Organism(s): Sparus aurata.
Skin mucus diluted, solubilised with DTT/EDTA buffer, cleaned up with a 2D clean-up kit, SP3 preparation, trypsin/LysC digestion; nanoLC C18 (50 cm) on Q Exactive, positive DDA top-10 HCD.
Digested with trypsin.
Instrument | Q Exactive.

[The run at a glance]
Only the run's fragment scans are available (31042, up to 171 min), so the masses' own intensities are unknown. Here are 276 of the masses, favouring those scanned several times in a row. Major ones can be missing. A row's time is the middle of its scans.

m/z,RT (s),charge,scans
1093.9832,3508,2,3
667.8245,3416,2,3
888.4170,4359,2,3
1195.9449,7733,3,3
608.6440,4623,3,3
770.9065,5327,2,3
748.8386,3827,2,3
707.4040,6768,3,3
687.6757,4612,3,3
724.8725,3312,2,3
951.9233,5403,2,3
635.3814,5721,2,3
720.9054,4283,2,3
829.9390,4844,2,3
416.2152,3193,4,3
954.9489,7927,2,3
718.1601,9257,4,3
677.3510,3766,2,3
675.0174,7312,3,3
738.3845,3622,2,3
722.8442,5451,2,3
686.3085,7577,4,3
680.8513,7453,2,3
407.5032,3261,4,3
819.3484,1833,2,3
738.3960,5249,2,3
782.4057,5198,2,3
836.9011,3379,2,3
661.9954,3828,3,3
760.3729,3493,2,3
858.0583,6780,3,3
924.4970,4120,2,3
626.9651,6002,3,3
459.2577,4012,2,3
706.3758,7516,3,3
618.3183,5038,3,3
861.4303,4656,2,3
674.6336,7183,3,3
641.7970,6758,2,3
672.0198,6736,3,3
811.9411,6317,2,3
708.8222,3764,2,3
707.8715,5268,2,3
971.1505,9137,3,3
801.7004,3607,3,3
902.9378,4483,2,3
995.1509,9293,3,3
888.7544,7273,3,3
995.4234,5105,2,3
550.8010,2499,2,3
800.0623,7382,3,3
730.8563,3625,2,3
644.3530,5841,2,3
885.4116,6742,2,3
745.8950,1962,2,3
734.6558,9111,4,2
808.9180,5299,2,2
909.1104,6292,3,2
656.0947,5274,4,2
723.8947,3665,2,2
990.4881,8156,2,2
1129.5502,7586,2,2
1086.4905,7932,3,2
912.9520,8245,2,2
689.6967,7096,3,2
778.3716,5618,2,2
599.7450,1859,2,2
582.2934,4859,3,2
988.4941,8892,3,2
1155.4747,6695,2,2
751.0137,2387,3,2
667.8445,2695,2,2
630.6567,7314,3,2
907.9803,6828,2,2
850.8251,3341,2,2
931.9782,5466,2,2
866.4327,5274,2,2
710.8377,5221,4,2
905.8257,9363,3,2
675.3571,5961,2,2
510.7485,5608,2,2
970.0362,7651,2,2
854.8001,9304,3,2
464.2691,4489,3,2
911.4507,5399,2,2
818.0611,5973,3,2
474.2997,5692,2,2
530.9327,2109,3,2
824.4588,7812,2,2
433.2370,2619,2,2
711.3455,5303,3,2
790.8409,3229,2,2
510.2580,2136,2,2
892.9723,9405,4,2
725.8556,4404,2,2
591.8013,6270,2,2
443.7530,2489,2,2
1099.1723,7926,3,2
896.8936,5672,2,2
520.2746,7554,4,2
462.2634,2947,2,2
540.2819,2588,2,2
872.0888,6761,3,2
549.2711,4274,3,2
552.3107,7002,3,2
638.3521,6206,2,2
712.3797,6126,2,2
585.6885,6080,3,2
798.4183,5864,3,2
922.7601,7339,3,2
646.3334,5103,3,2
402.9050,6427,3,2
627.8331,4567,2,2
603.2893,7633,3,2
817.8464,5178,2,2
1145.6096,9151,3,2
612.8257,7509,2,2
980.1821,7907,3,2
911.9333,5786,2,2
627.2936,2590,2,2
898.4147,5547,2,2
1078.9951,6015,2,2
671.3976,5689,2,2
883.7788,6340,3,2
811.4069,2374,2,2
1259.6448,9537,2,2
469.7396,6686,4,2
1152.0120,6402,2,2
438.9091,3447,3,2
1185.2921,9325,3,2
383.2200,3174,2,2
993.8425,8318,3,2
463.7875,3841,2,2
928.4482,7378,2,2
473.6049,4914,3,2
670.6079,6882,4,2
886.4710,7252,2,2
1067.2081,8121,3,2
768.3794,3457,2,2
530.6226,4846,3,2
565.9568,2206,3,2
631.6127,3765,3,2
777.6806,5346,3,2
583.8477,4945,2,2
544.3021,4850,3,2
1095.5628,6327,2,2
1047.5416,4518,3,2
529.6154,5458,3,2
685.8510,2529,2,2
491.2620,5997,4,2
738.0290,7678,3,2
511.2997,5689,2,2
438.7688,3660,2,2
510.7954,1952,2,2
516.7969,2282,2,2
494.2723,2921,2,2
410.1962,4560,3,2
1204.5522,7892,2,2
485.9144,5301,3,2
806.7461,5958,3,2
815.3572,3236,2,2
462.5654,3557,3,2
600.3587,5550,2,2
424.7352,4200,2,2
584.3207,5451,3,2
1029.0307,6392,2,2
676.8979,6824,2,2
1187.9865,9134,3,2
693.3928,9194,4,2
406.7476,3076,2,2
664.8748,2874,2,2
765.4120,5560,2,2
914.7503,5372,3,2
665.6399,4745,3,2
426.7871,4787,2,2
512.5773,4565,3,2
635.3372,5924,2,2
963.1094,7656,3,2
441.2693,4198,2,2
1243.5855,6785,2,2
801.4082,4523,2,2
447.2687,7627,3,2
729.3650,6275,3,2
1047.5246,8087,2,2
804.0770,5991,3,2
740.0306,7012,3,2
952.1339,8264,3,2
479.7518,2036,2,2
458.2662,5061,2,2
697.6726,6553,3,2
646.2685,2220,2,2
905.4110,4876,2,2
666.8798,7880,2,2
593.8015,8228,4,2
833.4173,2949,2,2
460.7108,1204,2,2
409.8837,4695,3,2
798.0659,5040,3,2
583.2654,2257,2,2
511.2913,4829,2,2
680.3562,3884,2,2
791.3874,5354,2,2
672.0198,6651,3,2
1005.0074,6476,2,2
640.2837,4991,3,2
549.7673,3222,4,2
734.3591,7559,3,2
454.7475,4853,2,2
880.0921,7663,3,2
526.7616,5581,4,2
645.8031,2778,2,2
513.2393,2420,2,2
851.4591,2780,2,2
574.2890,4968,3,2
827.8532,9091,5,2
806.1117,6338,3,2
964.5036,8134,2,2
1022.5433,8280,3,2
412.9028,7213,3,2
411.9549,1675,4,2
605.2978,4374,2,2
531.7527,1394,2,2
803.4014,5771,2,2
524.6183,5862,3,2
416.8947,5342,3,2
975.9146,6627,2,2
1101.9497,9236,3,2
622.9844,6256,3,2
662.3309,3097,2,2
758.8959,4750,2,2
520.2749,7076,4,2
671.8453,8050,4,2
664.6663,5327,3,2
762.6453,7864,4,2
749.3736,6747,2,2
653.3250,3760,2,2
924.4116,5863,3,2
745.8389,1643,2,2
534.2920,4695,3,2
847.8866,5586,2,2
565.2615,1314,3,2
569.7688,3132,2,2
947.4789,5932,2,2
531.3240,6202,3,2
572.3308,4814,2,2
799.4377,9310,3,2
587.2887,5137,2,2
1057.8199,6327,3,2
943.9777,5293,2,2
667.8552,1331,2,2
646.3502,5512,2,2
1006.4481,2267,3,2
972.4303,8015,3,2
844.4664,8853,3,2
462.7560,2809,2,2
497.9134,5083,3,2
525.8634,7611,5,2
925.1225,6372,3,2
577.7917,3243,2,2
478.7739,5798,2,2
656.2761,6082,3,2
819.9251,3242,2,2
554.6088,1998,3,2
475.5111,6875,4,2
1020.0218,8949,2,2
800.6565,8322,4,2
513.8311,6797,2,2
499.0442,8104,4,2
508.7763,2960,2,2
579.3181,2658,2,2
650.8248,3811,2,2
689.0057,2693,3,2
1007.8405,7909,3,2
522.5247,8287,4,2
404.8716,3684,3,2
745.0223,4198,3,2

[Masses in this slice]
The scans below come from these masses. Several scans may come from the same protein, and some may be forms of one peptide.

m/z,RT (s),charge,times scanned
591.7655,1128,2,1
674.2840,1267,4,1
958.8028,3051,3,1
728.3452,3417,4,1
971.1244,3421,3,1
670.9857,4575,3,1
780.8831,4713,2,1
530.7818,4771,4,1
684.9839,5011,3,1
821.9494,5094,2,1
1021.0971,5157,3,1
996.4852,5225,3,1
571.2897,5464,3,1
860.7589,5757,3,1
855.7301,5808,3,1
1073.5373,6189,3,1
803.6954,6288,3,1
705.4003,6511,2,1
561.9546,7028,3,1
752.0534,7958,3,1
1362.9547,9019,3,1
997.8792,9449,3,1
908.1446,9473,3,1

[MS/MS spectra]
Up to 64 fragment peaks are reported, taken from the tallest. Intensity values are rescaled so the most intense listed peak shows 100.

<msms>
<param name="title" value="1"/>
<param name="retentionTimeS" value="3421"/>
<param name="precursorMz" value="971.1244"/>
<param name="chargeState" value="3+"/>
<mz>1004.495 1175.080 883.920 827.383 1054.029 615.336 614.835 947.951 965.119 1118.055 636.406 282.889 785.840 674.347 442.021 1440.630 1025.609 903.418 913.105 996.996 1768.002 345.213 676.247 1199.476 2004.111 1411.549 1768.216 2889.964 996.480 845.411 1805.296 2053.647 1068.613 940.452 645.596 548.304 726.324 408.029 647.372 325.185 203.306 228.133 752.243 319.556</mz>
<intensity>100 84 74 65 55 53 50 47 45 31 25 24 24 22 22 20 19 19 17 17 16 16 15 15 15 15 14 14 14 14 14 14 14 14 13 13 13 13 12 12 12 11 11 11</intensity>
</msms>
Best match: SSSDGQNQVLQIGRPHSTDNDEELQR via the M+1 peak
Chance of being right: 90%
Source protein: TGF-beta-activated kinase 1 and MAP3K7-binding protein 1 (TAB1, A0A671W5R9)
Peak labels:
  1175.080 y20++
  883.920 y15++
  827.383 y14++
  1054.029 y18++
  947.951 y16++
  965.119 parent-NH3+++
  1118.055 y19++
  674.347 y5+
  1440.630 y12+
  903.418 y7+
  676.247 b7+
  228.133 int. QV

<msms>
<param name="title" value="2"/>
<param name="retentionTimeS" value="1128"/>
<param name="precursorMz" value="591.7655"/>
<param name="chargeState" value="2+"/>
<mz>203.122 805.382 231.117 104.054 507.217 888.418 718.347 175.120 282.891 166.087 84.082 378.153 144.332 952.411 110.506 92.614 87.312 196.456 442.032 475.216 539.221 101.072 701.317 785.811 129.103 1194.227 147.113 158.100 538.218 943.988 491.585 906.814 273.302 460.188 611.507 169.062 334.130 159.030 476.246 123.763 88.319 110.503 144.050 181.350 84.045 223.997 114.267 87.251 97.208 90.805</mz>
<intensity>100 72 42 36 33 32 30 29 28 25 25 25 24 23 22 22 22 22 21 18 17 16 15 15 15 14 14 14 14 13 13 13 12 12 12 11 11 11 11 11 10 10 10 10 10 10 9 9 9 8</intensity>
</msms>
Best match: MVM[Oxidation]SQGGTAER
Chance of being right: 99%
Source protein: Spermatogenesis-associated serine-rich protein 2-like (spats2, A0A671U430)
Peak labels:
  203.122 a2+
  805.382 y8+
  231.117 b2+
  104.054 immonium M
  888.418 y9-CH4SO+
  718.347 y7+
  175.120 y1+
  378.153 b3+
  952.411 y9+
  101.072 immonium Q
  701.317 y7-NH3+
  476.246 y4+
  84.045 immonium E-H2O

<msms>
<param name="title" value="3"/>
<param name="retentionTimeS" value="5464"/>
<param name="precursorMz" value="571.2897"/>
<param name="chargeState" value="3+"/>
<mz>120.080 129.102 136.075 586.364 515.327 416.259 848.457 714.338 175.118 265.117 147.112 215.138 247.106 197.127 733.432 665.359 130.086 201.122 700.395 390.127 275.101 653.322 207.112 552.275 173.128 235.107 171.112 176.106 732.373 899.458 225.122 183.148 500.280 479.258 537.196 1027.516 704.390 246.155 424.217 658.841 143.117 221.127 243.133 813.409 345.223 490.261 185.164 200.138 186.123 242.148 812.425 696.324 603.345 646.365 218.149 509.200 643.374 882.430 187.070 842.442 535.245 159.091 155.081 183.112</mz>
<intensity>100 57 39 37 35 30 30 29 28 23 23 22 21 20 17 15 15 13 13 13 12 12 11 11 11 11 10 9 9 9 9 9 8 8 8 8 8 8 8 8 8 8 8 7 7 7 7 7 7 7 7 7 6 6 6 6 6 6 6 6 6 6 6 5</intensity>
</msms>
Best match: ELRAEDVSFLQNYK
Chance of being right: 90%
Source protein: Nuclear factor 7, brain-like (A0A671UJE0)
Peak labels:
  120.080 immonium F
  129.102 y1-H2O+
  136.075 immonium Y
  714.338 b6+
  147.112 y1+
  215.138 a2+
  665.359 y5+
  130.086 y1-NH3+
  552.275 y4+
  899.458 y7+
  225.122 b2-H2O+
  424.217 y3+
  243.133 b2+
  813.409 b7+
  812.425 y6+
  696.324 b6-H2O+
  882.430 b8-H2O+
  535.245 y4-NH3+

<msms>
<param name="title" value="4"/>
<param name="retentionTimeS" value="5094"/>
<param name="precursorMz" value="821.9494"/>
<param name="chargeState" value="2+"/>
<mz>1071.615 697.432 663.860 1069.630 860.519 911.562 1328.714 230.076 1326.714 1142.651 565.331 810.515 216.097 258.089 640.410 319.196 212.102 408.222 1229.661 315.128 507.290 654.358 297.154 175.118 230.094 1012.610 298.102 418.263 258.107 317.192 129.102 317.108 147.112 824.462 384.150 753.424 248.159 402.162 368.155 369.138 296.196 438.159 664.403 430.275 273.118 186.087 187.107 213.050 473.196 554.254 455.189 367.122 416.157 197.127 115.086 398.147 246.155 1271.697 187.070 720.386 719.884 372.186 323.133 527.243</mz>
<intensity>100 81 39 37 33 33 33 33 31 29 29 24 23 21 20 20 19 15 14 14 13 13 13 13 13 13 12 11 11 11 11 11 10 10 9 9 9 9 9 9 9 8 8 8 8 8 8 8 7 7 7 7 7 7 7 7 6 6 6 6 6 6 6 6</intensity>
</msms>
Best match: VSQGEAPNPVVFVATK
Chance of being right: 90%
Source protein: Metastasis associated 1 family, member 2 (MTA2, A0A671XI21)
Peak labels:
  1071.615 y10+
  860.519 y8+
  1328.714 y13+
  1142.651 y11+
  565.331 y5+
  319.196 y3+
  408.222 int. PNPV
  315.128 int. QGE
  507.290 int. PNPVV
  654.358 int. PNPVVF
  297.154 b3-H2O+
  418.263 y4+
  258.107 int. GEA
  129.102 y1-H2O+
  147.112 y1+
  248.159 y2+
  402.162 int. SQGE
  296.196 int. PVV
  664.403 y6+
  273.118 int. SQG
  187.107 b2+
  554.254 b6-H2O+
  1271.697 y12+
  720.386 y14-H2O++ M+1
  719.884 y14-H2O++
  372.186 b4+
Likely co-fragmented peptide: NDSPC[Carbamidomethyl]GTTIGPILAAR [z=2] - y1+ 175.118, b2+ 230.076, y2+ 246.155, b3+ 317.108, y3+ 317.192, y4+ 430.275, y6+ 640.410, y7+ 697.432, y8+ 810.515, y9+ 911.562, y10+ 1012.610, y11+ 1069.630, y12+ 1229.661, y13+ 1326.714

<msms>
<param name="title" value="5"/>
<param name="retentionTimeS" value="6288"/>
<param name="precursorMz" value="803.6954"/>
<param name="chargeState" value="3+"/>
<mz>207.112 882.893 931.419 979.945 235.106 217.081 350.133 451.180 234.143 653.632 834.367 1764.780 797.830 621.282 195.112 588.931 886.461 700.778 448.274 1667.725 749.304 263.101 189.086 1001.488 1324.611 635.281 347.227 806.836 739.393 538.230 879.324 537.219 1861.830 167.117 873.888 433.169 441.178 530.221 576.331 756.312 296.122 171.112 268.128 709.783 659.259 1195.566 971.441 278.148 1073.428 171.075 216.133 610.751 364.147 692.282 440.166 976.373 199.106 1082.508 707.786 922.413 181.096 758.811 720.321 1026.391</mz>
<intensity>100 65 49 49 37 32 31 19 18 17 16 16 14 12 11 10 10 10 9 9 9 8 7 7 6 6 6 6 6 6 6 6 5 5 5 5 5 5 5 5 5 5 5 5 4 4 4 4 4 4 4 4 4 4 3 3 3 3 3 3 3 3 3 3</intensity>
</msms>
Best match: SFDTPPPPMDEGHDFYQTISK
Chance of being right: 99%
Source protein: Phosphoglycerate mutase (pgam1b, A0A671TEY4)
Peak labels:
  207.112 a2+
  882.893 y15++
  931.419 y16++
  979.945 y17++
  235.106 b2+
  217.081 int. DT
  350.133 b3+
  451.180 b4+
  234.143 y2+
  834.367 y14++
  1764.780 y15+
  195.112 int. PP
  886.461 y7+
  448.274 y4+
  1667.725 y14+
  263.101 int. FD
  189.086 int. DT-CO
  1001.488 y8+
  1324.611 y11+
  635.281 int. PPPPMD
  347.227 y3+
  739.393 y6+
  538.230 int. PPPMD
  1861.830 y16+
  167.117 int. PP-CO
  873.888 y15-H2O++
  433.169 b4-H2O+
  441.178 int. PPMD
  530.221 b5-H2O+
  576.331 y5+
  171.112 int. TP-CO
  1195.566 y10+
  971.441 y17-NH3++
  216.133 y2-H2O+
  364.147 int. FDT
  199.106 int. TP
  922.413 y16-H2O++
  181.096 int. TP-H2O
  720.321 y12++

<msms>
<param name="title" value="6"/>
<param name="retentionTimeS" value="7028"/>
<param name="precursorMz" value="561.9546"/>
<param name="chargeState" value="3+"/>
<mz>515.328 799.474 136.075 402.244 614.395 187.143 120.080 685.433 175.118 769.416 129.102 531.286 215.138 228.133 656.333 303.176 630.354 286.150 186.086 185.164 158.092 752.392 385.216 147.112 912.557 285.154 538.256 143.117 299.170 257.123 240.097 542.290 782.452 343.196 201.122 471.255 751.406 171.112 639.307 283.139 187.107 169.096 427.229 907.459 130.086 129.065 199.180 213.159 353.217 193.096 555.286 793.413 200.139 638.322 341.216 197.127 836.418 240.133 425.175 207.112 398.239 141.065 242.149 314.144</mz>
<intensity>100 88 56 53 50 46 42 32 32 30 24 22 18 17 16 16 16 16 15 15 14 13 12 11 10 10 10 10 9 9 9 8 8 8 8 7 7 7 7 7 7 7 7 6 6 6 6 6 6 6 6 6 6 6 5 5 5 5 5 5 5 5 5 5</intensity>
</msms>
Best match: GAYGLFPANYVEVRQ
Chance of being right: 99%
Source protein: Cortactin (CTTN, A0A671XRS5)
Peak labels:
  136.075 immonium Y
  402.244 y3+
  120.080 immonium F
  531.286 y4+
  303.176 y2+
  630.354 y5+
  286.150 y2-NH3+
  385.216 y3-NH3+
  283.139 int. PAN
  907.459 y7+
  129.065 b2+
  793.413 y6+

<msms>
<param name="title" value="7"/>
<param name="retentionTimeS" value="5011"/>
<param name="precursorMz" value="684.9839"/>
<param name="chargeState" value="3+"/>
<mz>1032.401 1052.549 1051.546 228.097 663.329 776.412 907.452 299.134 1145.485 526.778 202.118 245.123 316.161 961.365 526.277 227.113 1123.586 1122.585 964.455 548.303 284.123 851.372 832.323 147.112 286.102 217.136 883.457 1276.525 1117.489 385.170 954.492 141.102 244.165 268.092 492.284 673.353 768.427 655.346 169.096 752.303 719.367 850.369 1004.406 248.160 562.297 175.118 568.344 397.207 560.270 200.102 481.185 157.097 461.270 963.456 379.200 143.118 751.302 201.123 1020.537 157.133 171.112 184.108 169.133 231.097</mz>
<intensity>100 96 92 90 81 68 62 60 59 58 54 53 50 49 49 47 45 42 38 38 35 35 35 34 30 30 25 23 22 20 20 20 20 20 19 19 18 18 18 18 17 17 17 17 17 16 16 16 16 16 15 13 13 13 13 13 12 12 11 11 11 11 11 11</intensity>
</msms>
Best match: none found

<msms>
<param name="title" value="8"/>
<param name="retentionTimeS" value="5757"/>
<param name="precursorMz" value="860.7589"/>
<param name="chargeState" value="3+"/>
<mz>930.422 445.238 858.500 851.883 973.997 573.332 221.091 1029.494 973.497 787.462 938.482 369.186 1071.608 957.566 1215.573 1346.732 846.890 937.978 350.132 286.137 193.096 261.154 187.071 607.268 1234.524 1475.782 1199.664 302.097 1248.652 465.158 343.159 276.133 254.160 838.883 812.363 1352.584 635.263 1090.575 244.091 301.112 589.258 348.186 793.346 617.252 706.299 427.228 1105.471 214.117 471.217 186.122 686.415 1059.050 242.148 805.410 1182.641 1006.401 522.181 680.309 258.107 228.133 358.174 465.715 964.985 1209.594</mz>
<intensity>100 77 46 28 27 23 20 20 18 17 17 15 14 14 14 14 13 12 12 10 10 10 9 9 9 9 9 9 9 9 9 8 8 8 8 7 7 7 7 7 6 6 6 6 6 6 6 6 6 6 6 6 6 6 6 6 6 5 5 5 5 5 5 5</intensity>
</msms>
Best match: YGEDGLAGENVEFQNVATLKPSNK
Chance of being right: 99%
Source protein: DNA-directed RNA polymerase subunit (POLR2A, A0A671VS92)
Peak labels:
  445.238 y4+
  858.500 y8+
  973.997 y18++ M+1
  573.332 y5+
  221.091 b2+
  973.497 y18++
  787.462 y7+
  938.482 y17++ M+1
  1071.608 y10+
  957.566 y9+
  1346.732 y12+
  937.978 y17++
  350.132 b3+
  286.137 int. DGL
  193.096 a2+
  261.154 y2+
  187.071 int. GE
  607.268 a6+
  1234.524 b12+
  1475.782 y13+
  1199.664 y11+
  302.097 int. GED
  465.158 b4+
  343.159 int. ENV
  276.133 int. FQ
  635.263 b6+
  244.091 int. EN
  301.112 int. GEN
  348.186 y3+
  617.252 b6-H2O+
  706.299 b7+
  427.228 y4-H2O+
  1105.471 b11+
  214.117 y4-H2O++
  686.415 y6+
  242.148 int. GLA
  1182.641 y11-NH3+
  1006.401 b10+
  522.181 b5+
  258.107 int. AGE
  964.985 y18-NH3++

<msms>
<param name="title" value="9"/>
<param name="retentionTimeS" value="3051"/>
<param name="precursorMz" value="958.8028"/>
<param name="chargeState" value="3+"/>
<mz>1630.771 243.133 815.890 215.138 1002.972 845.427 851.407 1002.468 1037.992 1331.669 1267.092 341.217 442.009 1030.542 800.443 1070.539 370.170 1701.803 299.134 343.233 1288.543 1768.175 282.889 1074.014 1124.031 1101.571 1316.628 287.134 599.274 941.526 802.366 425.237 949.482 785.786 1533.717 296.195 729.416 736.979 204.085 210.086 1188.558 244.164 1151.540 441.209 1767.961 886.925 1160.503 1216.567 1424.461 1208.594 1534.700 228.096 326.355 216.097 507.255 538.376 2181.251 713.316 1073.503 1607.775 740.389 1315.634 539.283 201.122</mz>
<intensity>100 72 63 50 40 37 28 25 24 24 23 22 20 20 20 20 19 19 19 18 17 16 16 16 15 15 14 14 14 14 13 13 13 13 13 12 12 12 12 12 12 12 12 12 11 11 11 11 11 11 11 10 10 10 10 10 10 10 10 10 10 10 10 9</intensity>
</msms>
Best match: ELVTGGATAAGSSAAPSDTEATEAKEEPVK
Chance of being right: 99%
Source protein: TNFAIP3-interacting protein 1 (TNIP1, A0A671U1M7)
Peak labels:
  1630.771 y15+
  243.133 b2+
  815.890 y15++
  215.138 a2+
  1002.972 y20++ M+1
  851.407 y16++
  1002.468 y20++
  1037.992 y21++
  1331.669 y12+
  1267.092 y27++
  1030.542 y9+
  800.443 y7+
  1701.803 y16+
  343.233 y3+
  1074.014 y22++ M+1
  1124.031 y23++
  1101.571 y10+
  1316.628 y28++
  287.134 int. TGGA
  425.237 b4-H2O+
  1533.717 y14+
  729.416 y6+
  886.925 y17++
  1216.567 y26++
  216.097 int. TGG
  507.255 y9-NH3++
  1073.503 y22++
  539.283 b6-H2O+
  201.122 int. VT

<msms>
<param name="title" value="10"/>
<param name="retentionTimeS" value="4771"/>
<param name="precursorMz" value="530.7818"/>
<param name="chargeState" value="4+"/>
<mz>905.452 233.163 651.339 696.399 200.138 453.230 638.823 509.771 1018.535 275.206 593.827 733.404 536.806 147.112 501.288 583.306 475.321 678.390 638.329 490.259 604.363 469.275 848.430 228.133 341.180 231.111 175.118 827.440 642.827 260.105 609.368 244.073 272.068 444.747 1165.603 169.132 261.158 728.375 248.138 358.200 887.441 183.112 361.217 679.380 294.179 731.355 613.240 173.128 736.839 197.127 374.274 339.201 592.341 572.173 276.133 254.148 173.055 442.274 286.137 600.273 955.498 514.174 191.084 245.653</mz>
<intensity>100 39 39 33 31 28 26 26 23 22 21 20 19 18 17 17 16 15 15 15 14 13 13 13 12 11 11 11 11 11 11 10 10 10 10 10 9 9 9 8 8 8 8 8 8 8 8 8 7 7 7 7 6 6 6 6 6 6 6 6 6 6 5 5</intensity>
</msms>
Best match: NLKPVGSMQFLGDEETVKK
Chance of being right: 99%
Source protein: Phosphoglycerate mutase (pgam1b, A0A671TEY4)
Peak labels:
  905.452 y8+
  233.163 int. FL-CO
  696.399 b7+
  200.138 a2+
  453.230 y8++
  638.823 y11-NH3++
  509.771 y9++
  1018.535 y9+
  275.206 y2+
  733.404 y6+
  147.112 y1+
  583.306 y10++
  475.321 y4+
  678.390 b7-H2O+
  638.329 y11-H2O++
  604.363 y5+
  848.430 y7+
  228.133 b2+
  341.180 int. PVGS
  827.440 b8+
  260.105 int. MQ
  609.368 b6+
  1165.603 y10+
  169.132 int. PV-CO
  261.158 int. FL
  248.138 int. QF-CO
  358.200 y6-H2O++
  887.441 y8-H2O+
  197.127 int. PV
  374.274 y3+
  339.201 b3-NH3+
  592.341 b6-NH3+
  276.133 int. QF
  254.148 int. PVG
  173.055 int. GD
  286.137 int. LGD
  600.273 int. PVGSMQ
  955.498 b9+

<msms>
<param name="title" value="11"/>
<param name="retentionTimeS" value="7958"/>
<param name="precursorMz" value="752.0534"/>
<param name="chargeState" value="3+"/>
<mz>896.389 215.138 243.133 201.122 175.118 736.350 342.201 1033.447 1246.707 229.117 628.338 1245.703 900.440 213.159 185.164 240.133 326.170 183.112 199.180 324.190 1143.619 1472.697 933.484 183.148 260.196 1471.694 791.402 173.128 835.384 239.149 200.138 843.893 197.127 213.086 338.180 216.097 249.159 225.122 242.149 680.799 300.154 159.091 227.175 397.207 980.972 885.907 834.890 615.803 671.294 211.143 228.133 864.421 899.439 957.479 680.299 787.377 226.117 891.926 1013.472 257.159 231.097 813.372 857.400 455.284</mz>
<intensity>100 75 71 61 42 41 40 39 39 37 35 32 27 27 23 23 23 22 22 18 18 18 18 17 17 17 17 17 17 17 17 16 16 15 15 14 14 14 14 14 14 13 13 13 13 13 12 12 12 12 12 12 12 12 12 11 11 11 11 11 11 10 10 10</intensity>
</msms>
Best match: EIVLINTPDLLHPNMSEYR
Chance of being right: 99%
Source protein: a variant or close relative of AIG1-type G domain-containing protein (LOC115581333, A0A671UDH9)
Peak labels:
  896.389 y7+
  215.138 a2+
  243.133 b2+
  201.122 int. DL-CO
  175.118 y1+
  736.350 y12++
  342.201 b3+
  1033.447 y8+
  229.117 int. DL
  900.440 y15++
  213.159 int. IV
  185.164 int. IV-CO
  326.170 int. PDL
  199.180 int. LI-CO
  324.190 b3-H2O+
  1472.697 y12+ M+1
  1471.694 y12+
  835.384 y14-NH3++
  200.138 int. IN-CO
  843.893 y14++
  213.086 int. PD
  338.180 y2+
  216.097 int. NT
  225.122 b2-H2O+
  227.175 int. LI
  834.890 y14-H2O++
  228.133 int. IN
  891.926 y15-NH3++
  455.284 b4+

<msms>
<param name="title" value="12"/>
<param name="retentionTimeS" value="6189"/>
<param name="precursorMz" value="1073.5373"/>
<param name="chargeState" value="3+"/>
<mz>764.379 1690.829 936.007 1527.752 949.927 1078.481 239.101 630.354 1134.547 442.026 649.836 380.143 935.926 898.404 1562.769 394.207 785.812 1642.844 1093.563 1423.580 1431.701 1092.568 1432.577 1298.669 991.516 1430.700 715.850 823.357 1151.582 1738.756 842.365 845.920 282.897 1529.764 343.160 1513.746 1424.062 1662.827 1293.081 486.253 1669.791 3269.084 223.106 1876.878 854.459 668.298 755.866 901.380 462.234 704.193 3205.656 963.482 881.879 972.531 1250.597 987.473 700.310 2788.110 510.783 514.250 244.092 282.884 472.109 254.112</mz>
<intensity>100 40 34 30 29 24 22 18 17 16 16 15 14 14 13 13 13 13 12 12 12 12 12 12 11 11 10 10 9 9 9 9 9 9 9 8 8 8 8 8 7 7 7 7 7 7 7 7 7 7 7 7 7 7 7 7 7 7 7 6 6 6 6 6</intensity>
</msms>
Best match: ALEEALNLHTPSASQQPPAQGNFADAANNLK via the M+1 peak
Chance of being right: 90%
Source protein: TNFAIP3-interacting protein 1 (TNIP1, A0A671U1M7)
Peak labels:
  764.379 y15++
  1690.829 b16+
  1527.752 y15+
  630.354 y6+
  1134.547 y11+
  1562.769 b15+
  394.207 int. QPPA
  1093.563 b10+ M+1
  1431.701 y14+ M+1
  1092.568 b10+
  991.516 b9+
  1430.700 y14+
  715.850 y14++
  845.920 b16++
  343.160 int. PSAS
  1662.827 a16+
  486.253 a5+
  854.459 b8+
  755.866 y15-NH3++
  963.482 y9+
  514.250 b5+

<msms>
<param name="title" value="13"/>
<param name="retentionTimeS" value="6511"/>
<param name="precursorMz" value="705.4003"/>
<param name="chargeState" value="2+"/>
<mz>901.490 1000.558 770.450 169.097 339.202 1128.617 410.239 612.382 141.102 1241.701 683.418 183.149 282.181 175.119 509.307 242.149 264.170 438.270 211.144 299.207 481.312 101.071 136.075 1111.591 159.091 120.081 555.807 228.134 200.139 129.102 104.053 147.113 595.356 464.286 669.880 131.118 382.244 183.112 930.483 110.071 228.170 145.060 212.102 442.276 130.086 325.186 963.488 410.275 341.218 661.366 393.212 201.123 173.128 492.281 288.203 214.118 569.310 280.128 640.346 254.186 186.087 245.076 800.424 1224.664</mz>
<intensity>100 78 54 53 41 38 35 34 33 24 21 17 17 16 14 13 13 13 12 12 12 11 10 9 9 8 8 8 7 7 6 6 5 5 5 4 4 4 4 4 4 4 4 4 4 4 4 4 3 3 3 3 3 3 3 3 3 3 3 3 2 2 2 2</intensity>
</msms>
Best match: no confident match

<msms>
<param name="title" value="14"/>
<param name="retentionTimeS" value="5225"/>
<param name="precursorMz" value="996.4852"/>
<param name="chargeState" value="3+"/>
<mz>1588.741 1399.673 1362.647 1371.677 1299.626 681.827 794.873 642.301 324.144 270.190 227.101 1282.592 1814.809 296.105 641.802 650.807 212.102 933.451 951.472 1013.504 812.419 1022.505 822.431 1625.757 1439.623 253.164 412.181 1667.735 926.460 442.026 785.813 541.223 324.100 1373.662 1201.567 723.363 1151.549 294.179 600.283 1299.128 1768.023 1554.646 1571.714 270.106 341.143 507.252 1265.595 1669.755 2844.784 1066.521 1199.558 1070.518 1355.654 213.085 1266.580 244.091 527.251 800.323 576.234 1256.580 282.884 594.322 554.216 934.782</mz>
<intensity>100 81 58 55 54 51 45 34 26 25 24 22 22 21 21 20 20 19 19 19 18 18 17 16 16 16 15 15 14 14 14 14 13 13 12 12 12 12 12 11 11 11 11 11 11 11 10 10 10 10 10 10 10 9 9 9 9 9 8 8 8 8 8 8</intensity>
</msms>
Best match: IRPETSQNSGETVPEPNEAEVENSVFK
Chance of being right: 90%
Source protein: Probable RNA polymerase II nuclear localization protein SLC7A6OS (slc7a6os, A0A671TG78)
Peak labels:
  1588.741 y14+
  1399.673 b13+
  1362.647 y12+
  1371.677 a13+
  681.827 y12++
  794.873 y14++
  270.190 b2+
  227.101 int. PE
  1282.592 b12-H2O+
  641.802 b12-H2O++
  650.807 b12++
  212.102 int. PN
  951.472 y8+
  1013.504 b9+
  812.419 b7+
  1022.505 y9+
  822.431 y7+
  1625.757 b15+
  253.164 b2-NH3+
  412.181 int. PNEA
  926.460 b8+
  541.223 int. PNEAE
  723.363 y6+
  1151.549 y10+
  294.179 y2+
  600.283 b11++
  1571.714 y14-NH3+
  341.143 int. EPN
  507.252 b9++
  1265.595 y11+
  1199.558 b11+
  1070.518 b10+
  244.091 int. NE
  527.251 b10-NH3++
  594.322 y5+

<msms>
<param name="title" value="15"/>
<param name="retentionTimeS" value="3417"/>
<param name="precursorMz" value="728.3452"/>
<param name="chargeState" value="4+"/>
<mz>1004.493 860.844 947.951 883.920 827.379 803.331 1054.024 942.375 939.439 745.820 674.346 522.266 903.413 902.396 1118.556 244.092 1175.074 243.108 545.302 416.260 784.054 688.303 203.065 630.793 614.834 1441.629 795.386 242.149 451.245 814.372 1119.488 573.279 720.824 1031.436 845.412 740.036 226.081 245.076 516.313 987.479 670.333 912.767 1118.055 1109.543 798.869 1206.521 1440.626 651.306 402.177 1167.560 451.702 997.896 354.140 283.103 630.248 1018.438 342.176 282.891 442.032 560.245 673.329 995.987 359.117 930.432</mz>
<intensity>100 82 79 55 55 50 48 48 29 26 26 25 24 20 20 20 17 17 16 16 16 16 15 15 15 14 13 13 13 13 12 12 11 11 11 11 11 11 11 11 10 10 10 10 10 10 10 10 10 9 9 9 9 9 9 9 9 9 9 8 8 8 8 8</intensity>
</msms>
Best match: SSSDGQNQVLQIGRPHSTDNDEELQR
Chance of being right: 99%
Source protein: TGF-beta-activated kinase 1 and MAP3K7-binding protein 1 (TAB1, A0A671W5R9)
Peak labels:
  947.951 y16++
  883.920 y15++
  827.379 y14++
  1054.024 y18++
  939.439 y16-NH3++
  674.346 y5+
  903.413 y7+
  1118.556 y19++ M+1
  244.092 b3-H2O+
  1175.074 y20++
  243.108 int. QN
  545.302 y4+
  416.260 y3+
  203.065 int. SD
  1441.629 y12+ M+1
  242.149 int. LQ
  1119.488 y9+
  720.824 y12++
  845.412 y22+++
  245.076 int. DE
  1118.055 y19++
  1109.543 y19-NH3++
  798.869 y13++
  1206.521 y10+
  1440.626 y12+
  1018.438 y8+
  342.176 int. NQV
  560.245 y9++
  995.987 y17-NH3++
  359.117 b4-H2O+

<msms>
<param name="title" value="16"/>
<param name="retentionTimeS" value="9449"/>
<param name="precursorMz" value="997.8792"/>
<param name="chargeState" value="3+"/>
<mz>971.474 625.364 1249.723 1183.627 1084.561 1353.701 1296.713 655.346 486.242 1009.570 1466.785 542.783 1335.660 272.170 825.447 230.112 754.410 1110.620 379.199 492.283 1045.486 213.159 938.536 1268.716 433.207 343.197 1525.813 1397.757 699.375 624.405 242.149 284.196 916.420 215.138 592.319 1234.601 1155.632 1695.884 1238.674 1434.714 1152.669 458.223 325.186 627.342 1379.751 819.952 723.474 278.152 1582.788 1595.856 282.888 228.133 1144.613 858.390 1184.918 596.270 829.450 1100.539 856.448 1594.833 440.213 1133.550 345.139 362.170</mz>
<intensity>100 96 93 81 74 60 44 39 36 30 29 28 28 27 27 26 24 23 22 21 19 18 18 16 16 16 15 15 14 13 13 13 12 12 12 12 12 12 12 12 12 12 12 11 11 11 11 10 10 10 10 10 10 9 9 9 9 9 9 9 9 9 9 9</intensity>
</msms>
Best match: LREVESAADIVITQIDQTALAVYLTMK
Chance of being right: 90%
Source protein: Tripeptidyl-peptidase 2 (TPP2, A0A671TKE1)
Peak labels:
  971.474 b9+
  1183.627 b11+
  1084.561 b10+
  1353.701 y12+
  1296.713 b12+
  655.346 y5+
  486.242 b9++
  1009.570 y9+
  1466.785 y13+
  542.783 b10++
  825.447 y7+
  230.112 int. TQ
  754.410 y6+
  1110.620 y10+
  379.199 y3+
  492.283 y4+
  213.159 int. IV
  938.536 y8+
  1268.716 a12+
  343.197 int. ITQ
  1525.813 b14+
  1397.757 b13+
  699.375 b13++
  242.149 int. QI
  284.196 int. LAV
  215.138 int. IT
  592.319 b11++
  1155.632 a11+
  1695.884 y15+
  1238.674 y11+
  458.223 int. TQID
  325.186 int. ITQ-H2O
  627.342 b5+
  1379.751 b13-H2O+
  819.952 b15++
  278.152 y2+
  856.448 b8+
  1594.833 y14+
  345.139 int. DQT
  362.170 y3-NH3+

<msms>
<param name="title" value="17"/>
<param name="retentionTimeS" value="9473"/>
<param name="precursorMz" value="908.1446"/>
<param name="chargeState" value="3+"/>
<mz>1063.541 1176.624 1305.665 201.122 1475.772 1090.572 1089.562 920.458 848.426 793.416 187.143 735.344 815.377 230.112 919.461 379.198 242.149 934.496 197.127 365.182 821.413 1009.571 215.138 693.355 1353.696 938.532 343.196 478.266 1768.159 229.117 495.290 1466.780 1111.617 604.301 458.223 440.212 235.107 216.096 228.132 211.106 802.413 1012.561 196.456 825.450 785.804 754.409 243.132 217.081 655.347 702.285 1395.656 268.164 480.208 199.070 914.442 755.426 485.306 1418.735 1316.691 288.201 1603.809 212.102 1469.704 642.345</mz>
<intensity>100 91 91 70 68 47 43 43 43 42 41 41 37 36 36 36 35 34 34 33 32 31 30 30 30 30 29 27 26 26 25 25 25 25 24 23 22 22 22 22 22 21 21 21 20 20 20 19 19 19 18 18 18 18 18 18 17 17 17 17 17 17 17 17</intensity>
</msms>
Against scan 16, this peptide measures about 269.20 Da lighter. Recurring here: scan 16's y3+, y5+, y6+, y7+, y8+, y9+, y12+ and y13+. Shifted by that mass: scan 16's b9+ to 702.285 (b7+ here), b11+ to 914.442 (b9+ here).
Best match: EVESAADIVITQIDQTALAVYLTMK
Chance of being right: 99%
Source protein: Tripeptidyl-peptidase 2 (TPP2, A0A671TKE1)
Peak labels:
  201.122 a2+
  815.377 b8+
  230.112 int. SAA
  379.198 y3+
  1009.571 y9+
  1353.696 y12+
  938.532 y8+
  343.196 int. ITQ
  229.117 b2+
  1466.780 y13+
  458.223 int. TQID
  211.106 b2-H2O+
  825.450 y7+
  754.409 y6+
  655.347 y5+
  702.285 b7+
  914.442 b9+
  212.102 int. SAA-H2O

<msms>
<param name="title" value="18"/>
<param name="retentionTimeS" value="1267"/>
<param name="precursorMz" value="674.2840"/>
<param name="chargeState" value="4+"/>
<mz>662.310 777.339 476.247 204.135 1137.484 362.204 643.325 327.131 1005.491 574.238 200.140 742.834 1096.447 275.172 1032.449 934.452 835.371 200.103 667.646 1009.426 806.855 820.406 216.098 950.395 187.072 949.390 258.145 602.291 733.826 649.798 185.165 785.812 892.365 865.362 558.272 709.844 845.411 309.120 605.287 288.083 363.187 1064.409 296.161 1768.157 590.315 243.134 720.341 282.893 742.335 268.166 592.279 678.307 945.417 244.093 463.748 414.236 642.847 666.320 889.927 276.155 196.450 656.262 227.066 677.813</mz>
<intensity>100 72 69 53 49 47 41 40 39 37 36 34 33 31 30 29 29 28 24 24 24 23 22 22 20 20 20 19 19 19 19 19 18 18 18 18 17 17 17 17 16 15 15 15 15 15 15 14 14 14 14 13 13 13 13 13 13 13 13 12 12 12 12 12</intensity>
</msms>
Best match: QAIEDKEKEEDGEEDGDDGENSAGK
Chance of being right: 90%
Source protein: Methionine aminopeptidase 2 (METAP2, A0A671WX45)
Peak labels:
  662.310 y7+
  777.339 y8+
  476.247 y5+
  204.135 y2+
  362.204 y4+
  275.172 y3+
  200.103 b2+
  806.855 b14-H2O++
  216.098 int. SAG
  950.395 b17-H2O++
  187.072 int. GE
  949.390 y10+
  258.145 y3-NH3+
  649.798 b11-NH3++
  892.365 y9+
  605.287 y6+
  288.083 int. DGD
  1064.409 y11+
  296.161 b3-NH3+
  243.134 int. IE
  742.335 b13-H2O++
  592.279 b10-NH3++
  678.307 b12-NH3++
  244.093 int. EN
  677.813 b12-H2O++

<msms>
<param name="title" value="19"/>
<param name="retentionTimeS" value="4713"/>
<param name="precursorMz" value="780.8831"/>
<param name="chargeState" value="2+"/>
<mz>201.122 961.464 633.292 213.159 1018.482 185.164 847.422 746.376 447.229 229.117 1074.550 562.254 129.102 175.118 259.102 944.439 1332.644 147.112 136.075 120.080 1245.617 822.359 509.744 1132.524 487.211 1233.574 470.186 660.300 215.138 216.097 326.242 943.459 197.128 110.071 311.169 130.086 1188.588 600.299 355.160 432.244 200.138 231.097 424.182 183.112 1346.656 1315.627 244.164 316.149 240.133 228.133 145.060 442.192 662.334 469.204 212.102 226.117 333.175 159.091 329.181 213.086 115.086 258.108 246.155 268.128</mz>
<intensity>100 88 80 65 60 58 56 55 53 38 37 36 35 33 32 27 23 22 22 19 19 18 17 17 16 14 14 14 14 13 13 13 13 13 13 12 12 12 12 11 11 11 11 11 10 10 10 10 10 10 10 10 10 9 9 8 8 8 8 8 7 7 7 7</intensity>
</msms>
Best match: DISGNLNTLADSNAR
Chance of being right: 99%
Source protein: Metastasis associated 1 family, member 2 (MTA2, A0A671XI21)
Peak labels:
  201.122 a2+
  961.464 y9+
  633.292 y6+
  847.422 y8+
  746.376 y7+
  447.229 y4+
  229.117 b2+
  1074.550 y10+
  562.254 y5+
  175.118 y1+
  259.102 int. SGN
  944.439 y9-NH3+
  1332.644 y13+
  1245.617 y12+
  487.211 b5+
  470.186 b5-NH3+
  215.138 int. TL
  216.097 int. NT
  943.459 y9-H2O+
  197.128 int. TL-H2O
  311.169 int. LNT-H2O
  1188.588 y11+
  600.299 b6+
  355.160 b4-H2O+
  200.138 int. NL-CO
  316.149 b3+
  228.133 int. NL
  145.060 int. SG
  469.204 b5-H2O+
  329.181 int. LNT
  246.155 y2+
Likely co-fragmented peptide: IVLTNPVC[Carbamidomethyl]TEVGEK [z=2] - y1+ 147.112, b2+ 213.159, b3+ 326.242, y3+ 333.175, y4+ 432.244, y6+ 662.334, y7+ 822.359, y9+ 1018.482, y10+ 1132.524, y11+ 1233.574, y12+ 1346.656

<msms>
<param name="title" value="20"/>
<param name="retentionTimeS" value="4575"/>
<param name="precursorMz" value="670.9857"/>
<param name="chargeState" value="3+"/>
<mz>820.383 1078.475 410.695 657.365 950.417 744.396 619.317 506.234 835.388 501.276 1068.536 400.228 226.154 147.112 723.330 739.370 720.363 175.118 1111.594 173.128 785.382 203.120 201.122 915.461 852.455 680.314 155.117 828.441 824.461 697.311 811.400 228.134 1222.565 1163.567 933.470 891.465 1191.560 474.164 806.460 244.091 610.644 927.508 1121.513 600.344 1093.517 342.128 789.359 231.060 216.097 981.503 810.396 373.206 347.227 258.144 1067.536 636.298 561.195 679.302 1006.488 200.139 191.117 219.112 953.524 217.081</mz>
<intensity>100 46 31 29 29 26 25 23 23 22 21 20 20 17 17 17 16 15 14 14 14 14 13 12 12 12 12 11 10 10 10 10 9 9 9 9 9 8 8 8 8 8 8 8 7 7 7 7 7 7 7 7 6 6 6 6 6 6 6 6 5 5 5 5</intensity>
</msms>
Best match: RYADLTDDQLPSC[Carbamidomethyl]ESLK
Chance of being right: 99%
Source protein: Phosphoglycerate mutase (pgam1b, A0A671TEY4)
Peak labels:
  820.383 y7+
  1078.475 b9+
  410.695 y7++
  950.417 b8+
  619.317 b5+
  506.234 b4+
  835.388 b7+
  147.112 y1+
  723.330 y6+
  720.363 b6+
  173.128 int. SL-CO
  201.122 int. SL
  915.461 y8-H2O+
  1163.567 a10+
  933.470 y8+
  1191.560 b10+
  474.164 int. PSC[Carbamidomethyl]E
  244.091 int. DQ
  231.060 int. DD
  216.097 int. DQ-CO
  347.227 y3+
  636.298 y5+
  561.195 int. PSC[Carbamidomethyl]ES
  217.081 int. TD

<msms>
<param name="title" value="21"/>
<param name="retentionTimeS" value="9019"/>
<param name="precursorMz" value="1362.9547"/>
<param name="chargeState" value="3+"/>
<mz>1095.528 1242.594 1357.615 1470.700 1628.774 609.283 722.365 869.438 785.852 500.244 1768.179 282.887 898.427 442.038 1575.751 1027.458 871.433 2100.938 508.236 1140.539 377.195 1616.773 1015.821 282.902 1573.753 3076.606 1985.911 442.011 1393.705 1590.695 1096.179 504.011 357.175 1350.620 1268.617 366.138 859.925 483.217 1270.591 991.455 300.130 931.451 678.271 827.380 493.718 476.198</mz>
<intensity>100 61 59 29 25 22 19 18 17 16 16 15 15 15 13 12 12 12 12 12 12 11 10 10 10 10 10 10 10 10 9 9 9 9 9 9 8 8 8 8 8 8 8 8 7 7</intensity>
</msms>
Best match: not identified

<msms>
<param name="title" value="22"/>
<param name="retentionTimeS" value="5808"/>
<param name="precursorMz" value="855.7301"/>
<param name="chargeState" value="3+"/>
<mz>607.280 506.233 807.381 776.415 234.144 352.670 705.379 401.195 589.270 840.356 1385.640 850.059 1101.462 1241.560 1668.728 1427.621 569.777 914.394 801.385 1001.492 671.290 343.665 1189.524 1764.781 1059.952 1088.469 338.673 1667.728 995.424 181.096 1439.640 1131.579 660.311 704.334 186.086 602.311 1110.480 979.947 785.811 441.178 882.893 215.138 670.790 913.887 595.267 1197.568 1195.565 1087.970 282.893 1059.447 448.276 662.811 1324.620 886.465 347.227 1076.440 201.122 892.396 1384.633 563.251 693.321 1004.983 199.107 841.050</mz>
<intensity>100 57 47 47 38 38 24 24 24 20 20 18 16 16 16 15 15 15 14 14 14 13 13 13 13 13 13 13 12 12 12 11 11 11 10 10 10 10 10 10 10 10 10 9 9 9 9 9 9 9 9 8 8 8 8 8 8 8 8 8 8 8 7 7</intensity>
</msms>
Against scan 5, this peptide measures about 156.10 Da heavier. Shared peaks include that scan's y7+, y8+, y10+, y11+, y14+, y15+, y15++ and y17++. Shifted by that mass: scan 5's b3+ to 506.233 (b4+ here), b4+ to 607.280 (b5+ here).
Best match: RSFDTPPPPMDEGHDFYQTISK
Chance of being right: 99%
Source protein: Phosphoglycerate mutase (pgam1b, A0A671TEY4)
Peak labels:
  607.280 b5+
  506.233 b4+
  234.144 y2+
  352.670 b6++
  401.195 b7++
  589.270 b5-H2O+
  840.356 b15++
  850.059 parent-NH3+++
  1101.462 b19-NH3++
  1241.560 b11+
  1668.728 y14+ M+1
  1427.621 b13+
  569.777 y9++
  914.394 b16++ M+1
  801.385 b7+
  1001.492 y8+
  343.665 b6-H2O++
  1764.781 y15+
  1059.952 b18++ M+1
  1667.728 y14+
  995.424 b17++
  181.096 int. TP-H2O
  1439.640 y12+
  704.334 b6+
  979.947 y17++
  441.178 int. PPMD
  882.893 y15++
  215.138 int. TI
  913.887 b16++
  1195.565 y10+
  1059.447 b18++
  448.276 y4+
  662.811 y11++
  1324.620 y11+
  886.465 y7+
  347.227 y3+
  201.122 int. IS
  199.107 int. TP

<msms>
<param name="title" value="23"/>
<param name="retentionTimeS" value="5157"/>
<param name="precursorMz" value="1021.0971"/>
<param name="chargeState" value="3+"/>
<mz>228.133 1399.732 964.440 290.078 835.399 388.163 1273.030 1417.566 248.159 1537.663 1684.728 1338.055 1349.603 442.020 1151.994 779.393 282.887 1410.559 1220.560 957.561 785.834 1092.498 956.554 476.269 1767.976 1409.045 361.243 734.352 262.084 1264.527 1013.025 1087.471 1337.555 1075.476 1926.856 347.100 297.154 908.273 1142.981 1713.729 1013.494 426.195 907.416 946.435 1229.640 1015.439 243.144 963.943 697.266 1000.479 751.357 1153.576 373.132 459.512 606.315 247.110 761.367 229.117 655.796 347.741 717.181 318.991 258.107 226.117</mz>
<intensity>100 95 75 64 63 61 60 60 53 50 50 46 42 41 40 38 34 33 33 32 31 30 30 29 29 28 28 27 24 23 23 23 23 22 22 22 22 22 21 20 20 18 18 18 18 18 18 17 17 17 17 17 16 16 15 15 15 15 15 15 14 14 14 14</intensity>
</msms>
Best match: NIC[Carbamidomethyl]EGGEEMDNKFGMEQQETEEDITK
Chance of being right: 99%
Source protein: DNA-directed RNA polymerase subunit (POLR2A, A0A671VS92)
Peak labels:
  228.133 b2+
  964.440 y8+
  290.078 int. C[Carbamidomethyl]E
  835.399 y7+
  388.163 b3+
  1273.030 y22++
  1417.566 y24++
  248.159 y2+
  1537.663 y13+
  1684.728 y14+
  1338.055 y23++ M+1
  1349.603 y11+
  1220.560 y10+
  1092.498 y9+
  476.269 y4+
  1409.045 y24-NH3++
  361.243 y3+
  734.352 y6+
  262.084 int. C[Carbamidomethyl]E-CO
  1264.527 y22-NH3++
  1337.555 y23++
  1075.476 y9-NH3+
  1926.856 y16+
  347.100 int. C[Carbamidomethyl]EG
  1142.981 y19-NH3++
  946.435 y8-H2O+
  243.144 int. NK
  963.943 y16++
  373.132 int. EGGE
  229.117 int. DI
  258.107 int. EQ

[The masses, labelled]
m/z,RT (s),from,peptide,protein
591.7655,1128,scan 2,MVM[Oxidation]SQGGTAER,spats2
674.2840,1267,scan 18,QAIEDKEKEEDGEEDGDDGENSAGK,METAP2
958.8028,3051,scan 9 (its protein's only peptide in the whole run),ELVTGGATAAGSSAAPSDTEATEAKEEPVK,TNIP1 (rests on one peptide)
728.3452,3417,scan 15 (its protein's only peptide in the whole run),SSSDGQNQVLQIGRPHSTDNDEELQR,TAB1 (rests on one peptide)
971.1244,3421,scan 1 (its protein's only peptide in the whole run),SSSDGQNQVLQIGRPHSTDNDEELQR via the M+1 peak,TAB1 (rests on one peptide)
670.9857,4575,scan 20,RYADLTDDQLPSC[Carbamidomethyl]ESLK,pgam1b
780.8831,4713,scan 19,DISGNLNTLADSNAR,MTA2
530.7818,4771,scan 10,NLKPVGSMQFLGDEETVKK,pgam1b
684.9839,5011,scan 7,unknown,-
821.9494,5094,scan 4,VSQGEAPNPVVFVATK,MTA2
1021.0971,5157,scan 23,NIC[Carbamidomethyl]EGGEEMDNKFGMEQQETEEDITK,POLR2A
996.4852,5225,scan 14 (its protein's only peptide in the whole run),IRPETSQNSGETVPEPNEAEVENSVFK,slc7a6os (rests on one peptide)
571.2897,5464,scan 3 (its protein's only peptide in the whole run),ELRAEDVSFLQNYK,"Nuclear factor 7, brain-like (A0A671UJE0) (rests on one peptide)"
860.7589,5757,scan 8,YGEDGLAGENVEFQNVATLKPSNK,POLR2A
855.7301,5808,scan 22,RSFDTPPPPMDEGHDFYQTISK,pgam1b
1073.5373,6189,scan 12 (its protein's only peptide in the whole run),ALEEALNLHTPSASQQPPAQGNFADAANNLK via the M+1 peak,TNIP1 (rests on one peptide)
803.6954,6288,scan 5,SFDTPPPPMDEGHDFYQTISK,pgam1b
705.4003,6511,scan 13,unknown,-
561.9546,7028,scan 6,GAYGLFPANYVEVRQ,CTTN
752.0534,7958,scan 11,EIVLINTPDLLHPNMSEYR,a variant or close relative of AIG1-type G domain-containing protein (A0A671UDH9)
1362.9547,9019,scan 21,unknown,-
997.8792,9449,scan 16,LREVESAADIVITQIDQTALAVYLTMK,TPP2
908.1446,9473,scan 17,EVESAADIVITQIDQTALAVYLTMK,TPP2

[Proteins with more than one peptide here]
- Scans 4 and 19: 2 peptides of Metastasis associated 1 family, member 2 (MTA2, A0A671XI21). These scans cover residues 50-64 and 595-610 of its 663 residues.
- Scans 5, 10, 20 and 22: 4 peptides of Phosphoglycerate mutase (pgam1b, A0A671TEY4). These scans cover residues 117-138, 141-157 and 223-241 of its 254 residues.
- Scans 8 and 23: 2 peptides of DNA-directed RNA polymerase subunit (POLR2A, A0A671VS92). These scans cover residues 150-175 and 889-912 of its 1966 residues.
- Scans 9 and 12: 2 peptides of TNFAIP3-interacting protein 1 (TNIP1, A0A671U1M7). These scans cover residues 256-285 and 443-473 of its 690 residues.
- Scans 16 and 17: 2 peptides of Tripeptidyl-peptidase 2 (TPP2, A0A671TKE1). These scans cover residues 1087-1113 of its 1335 residues.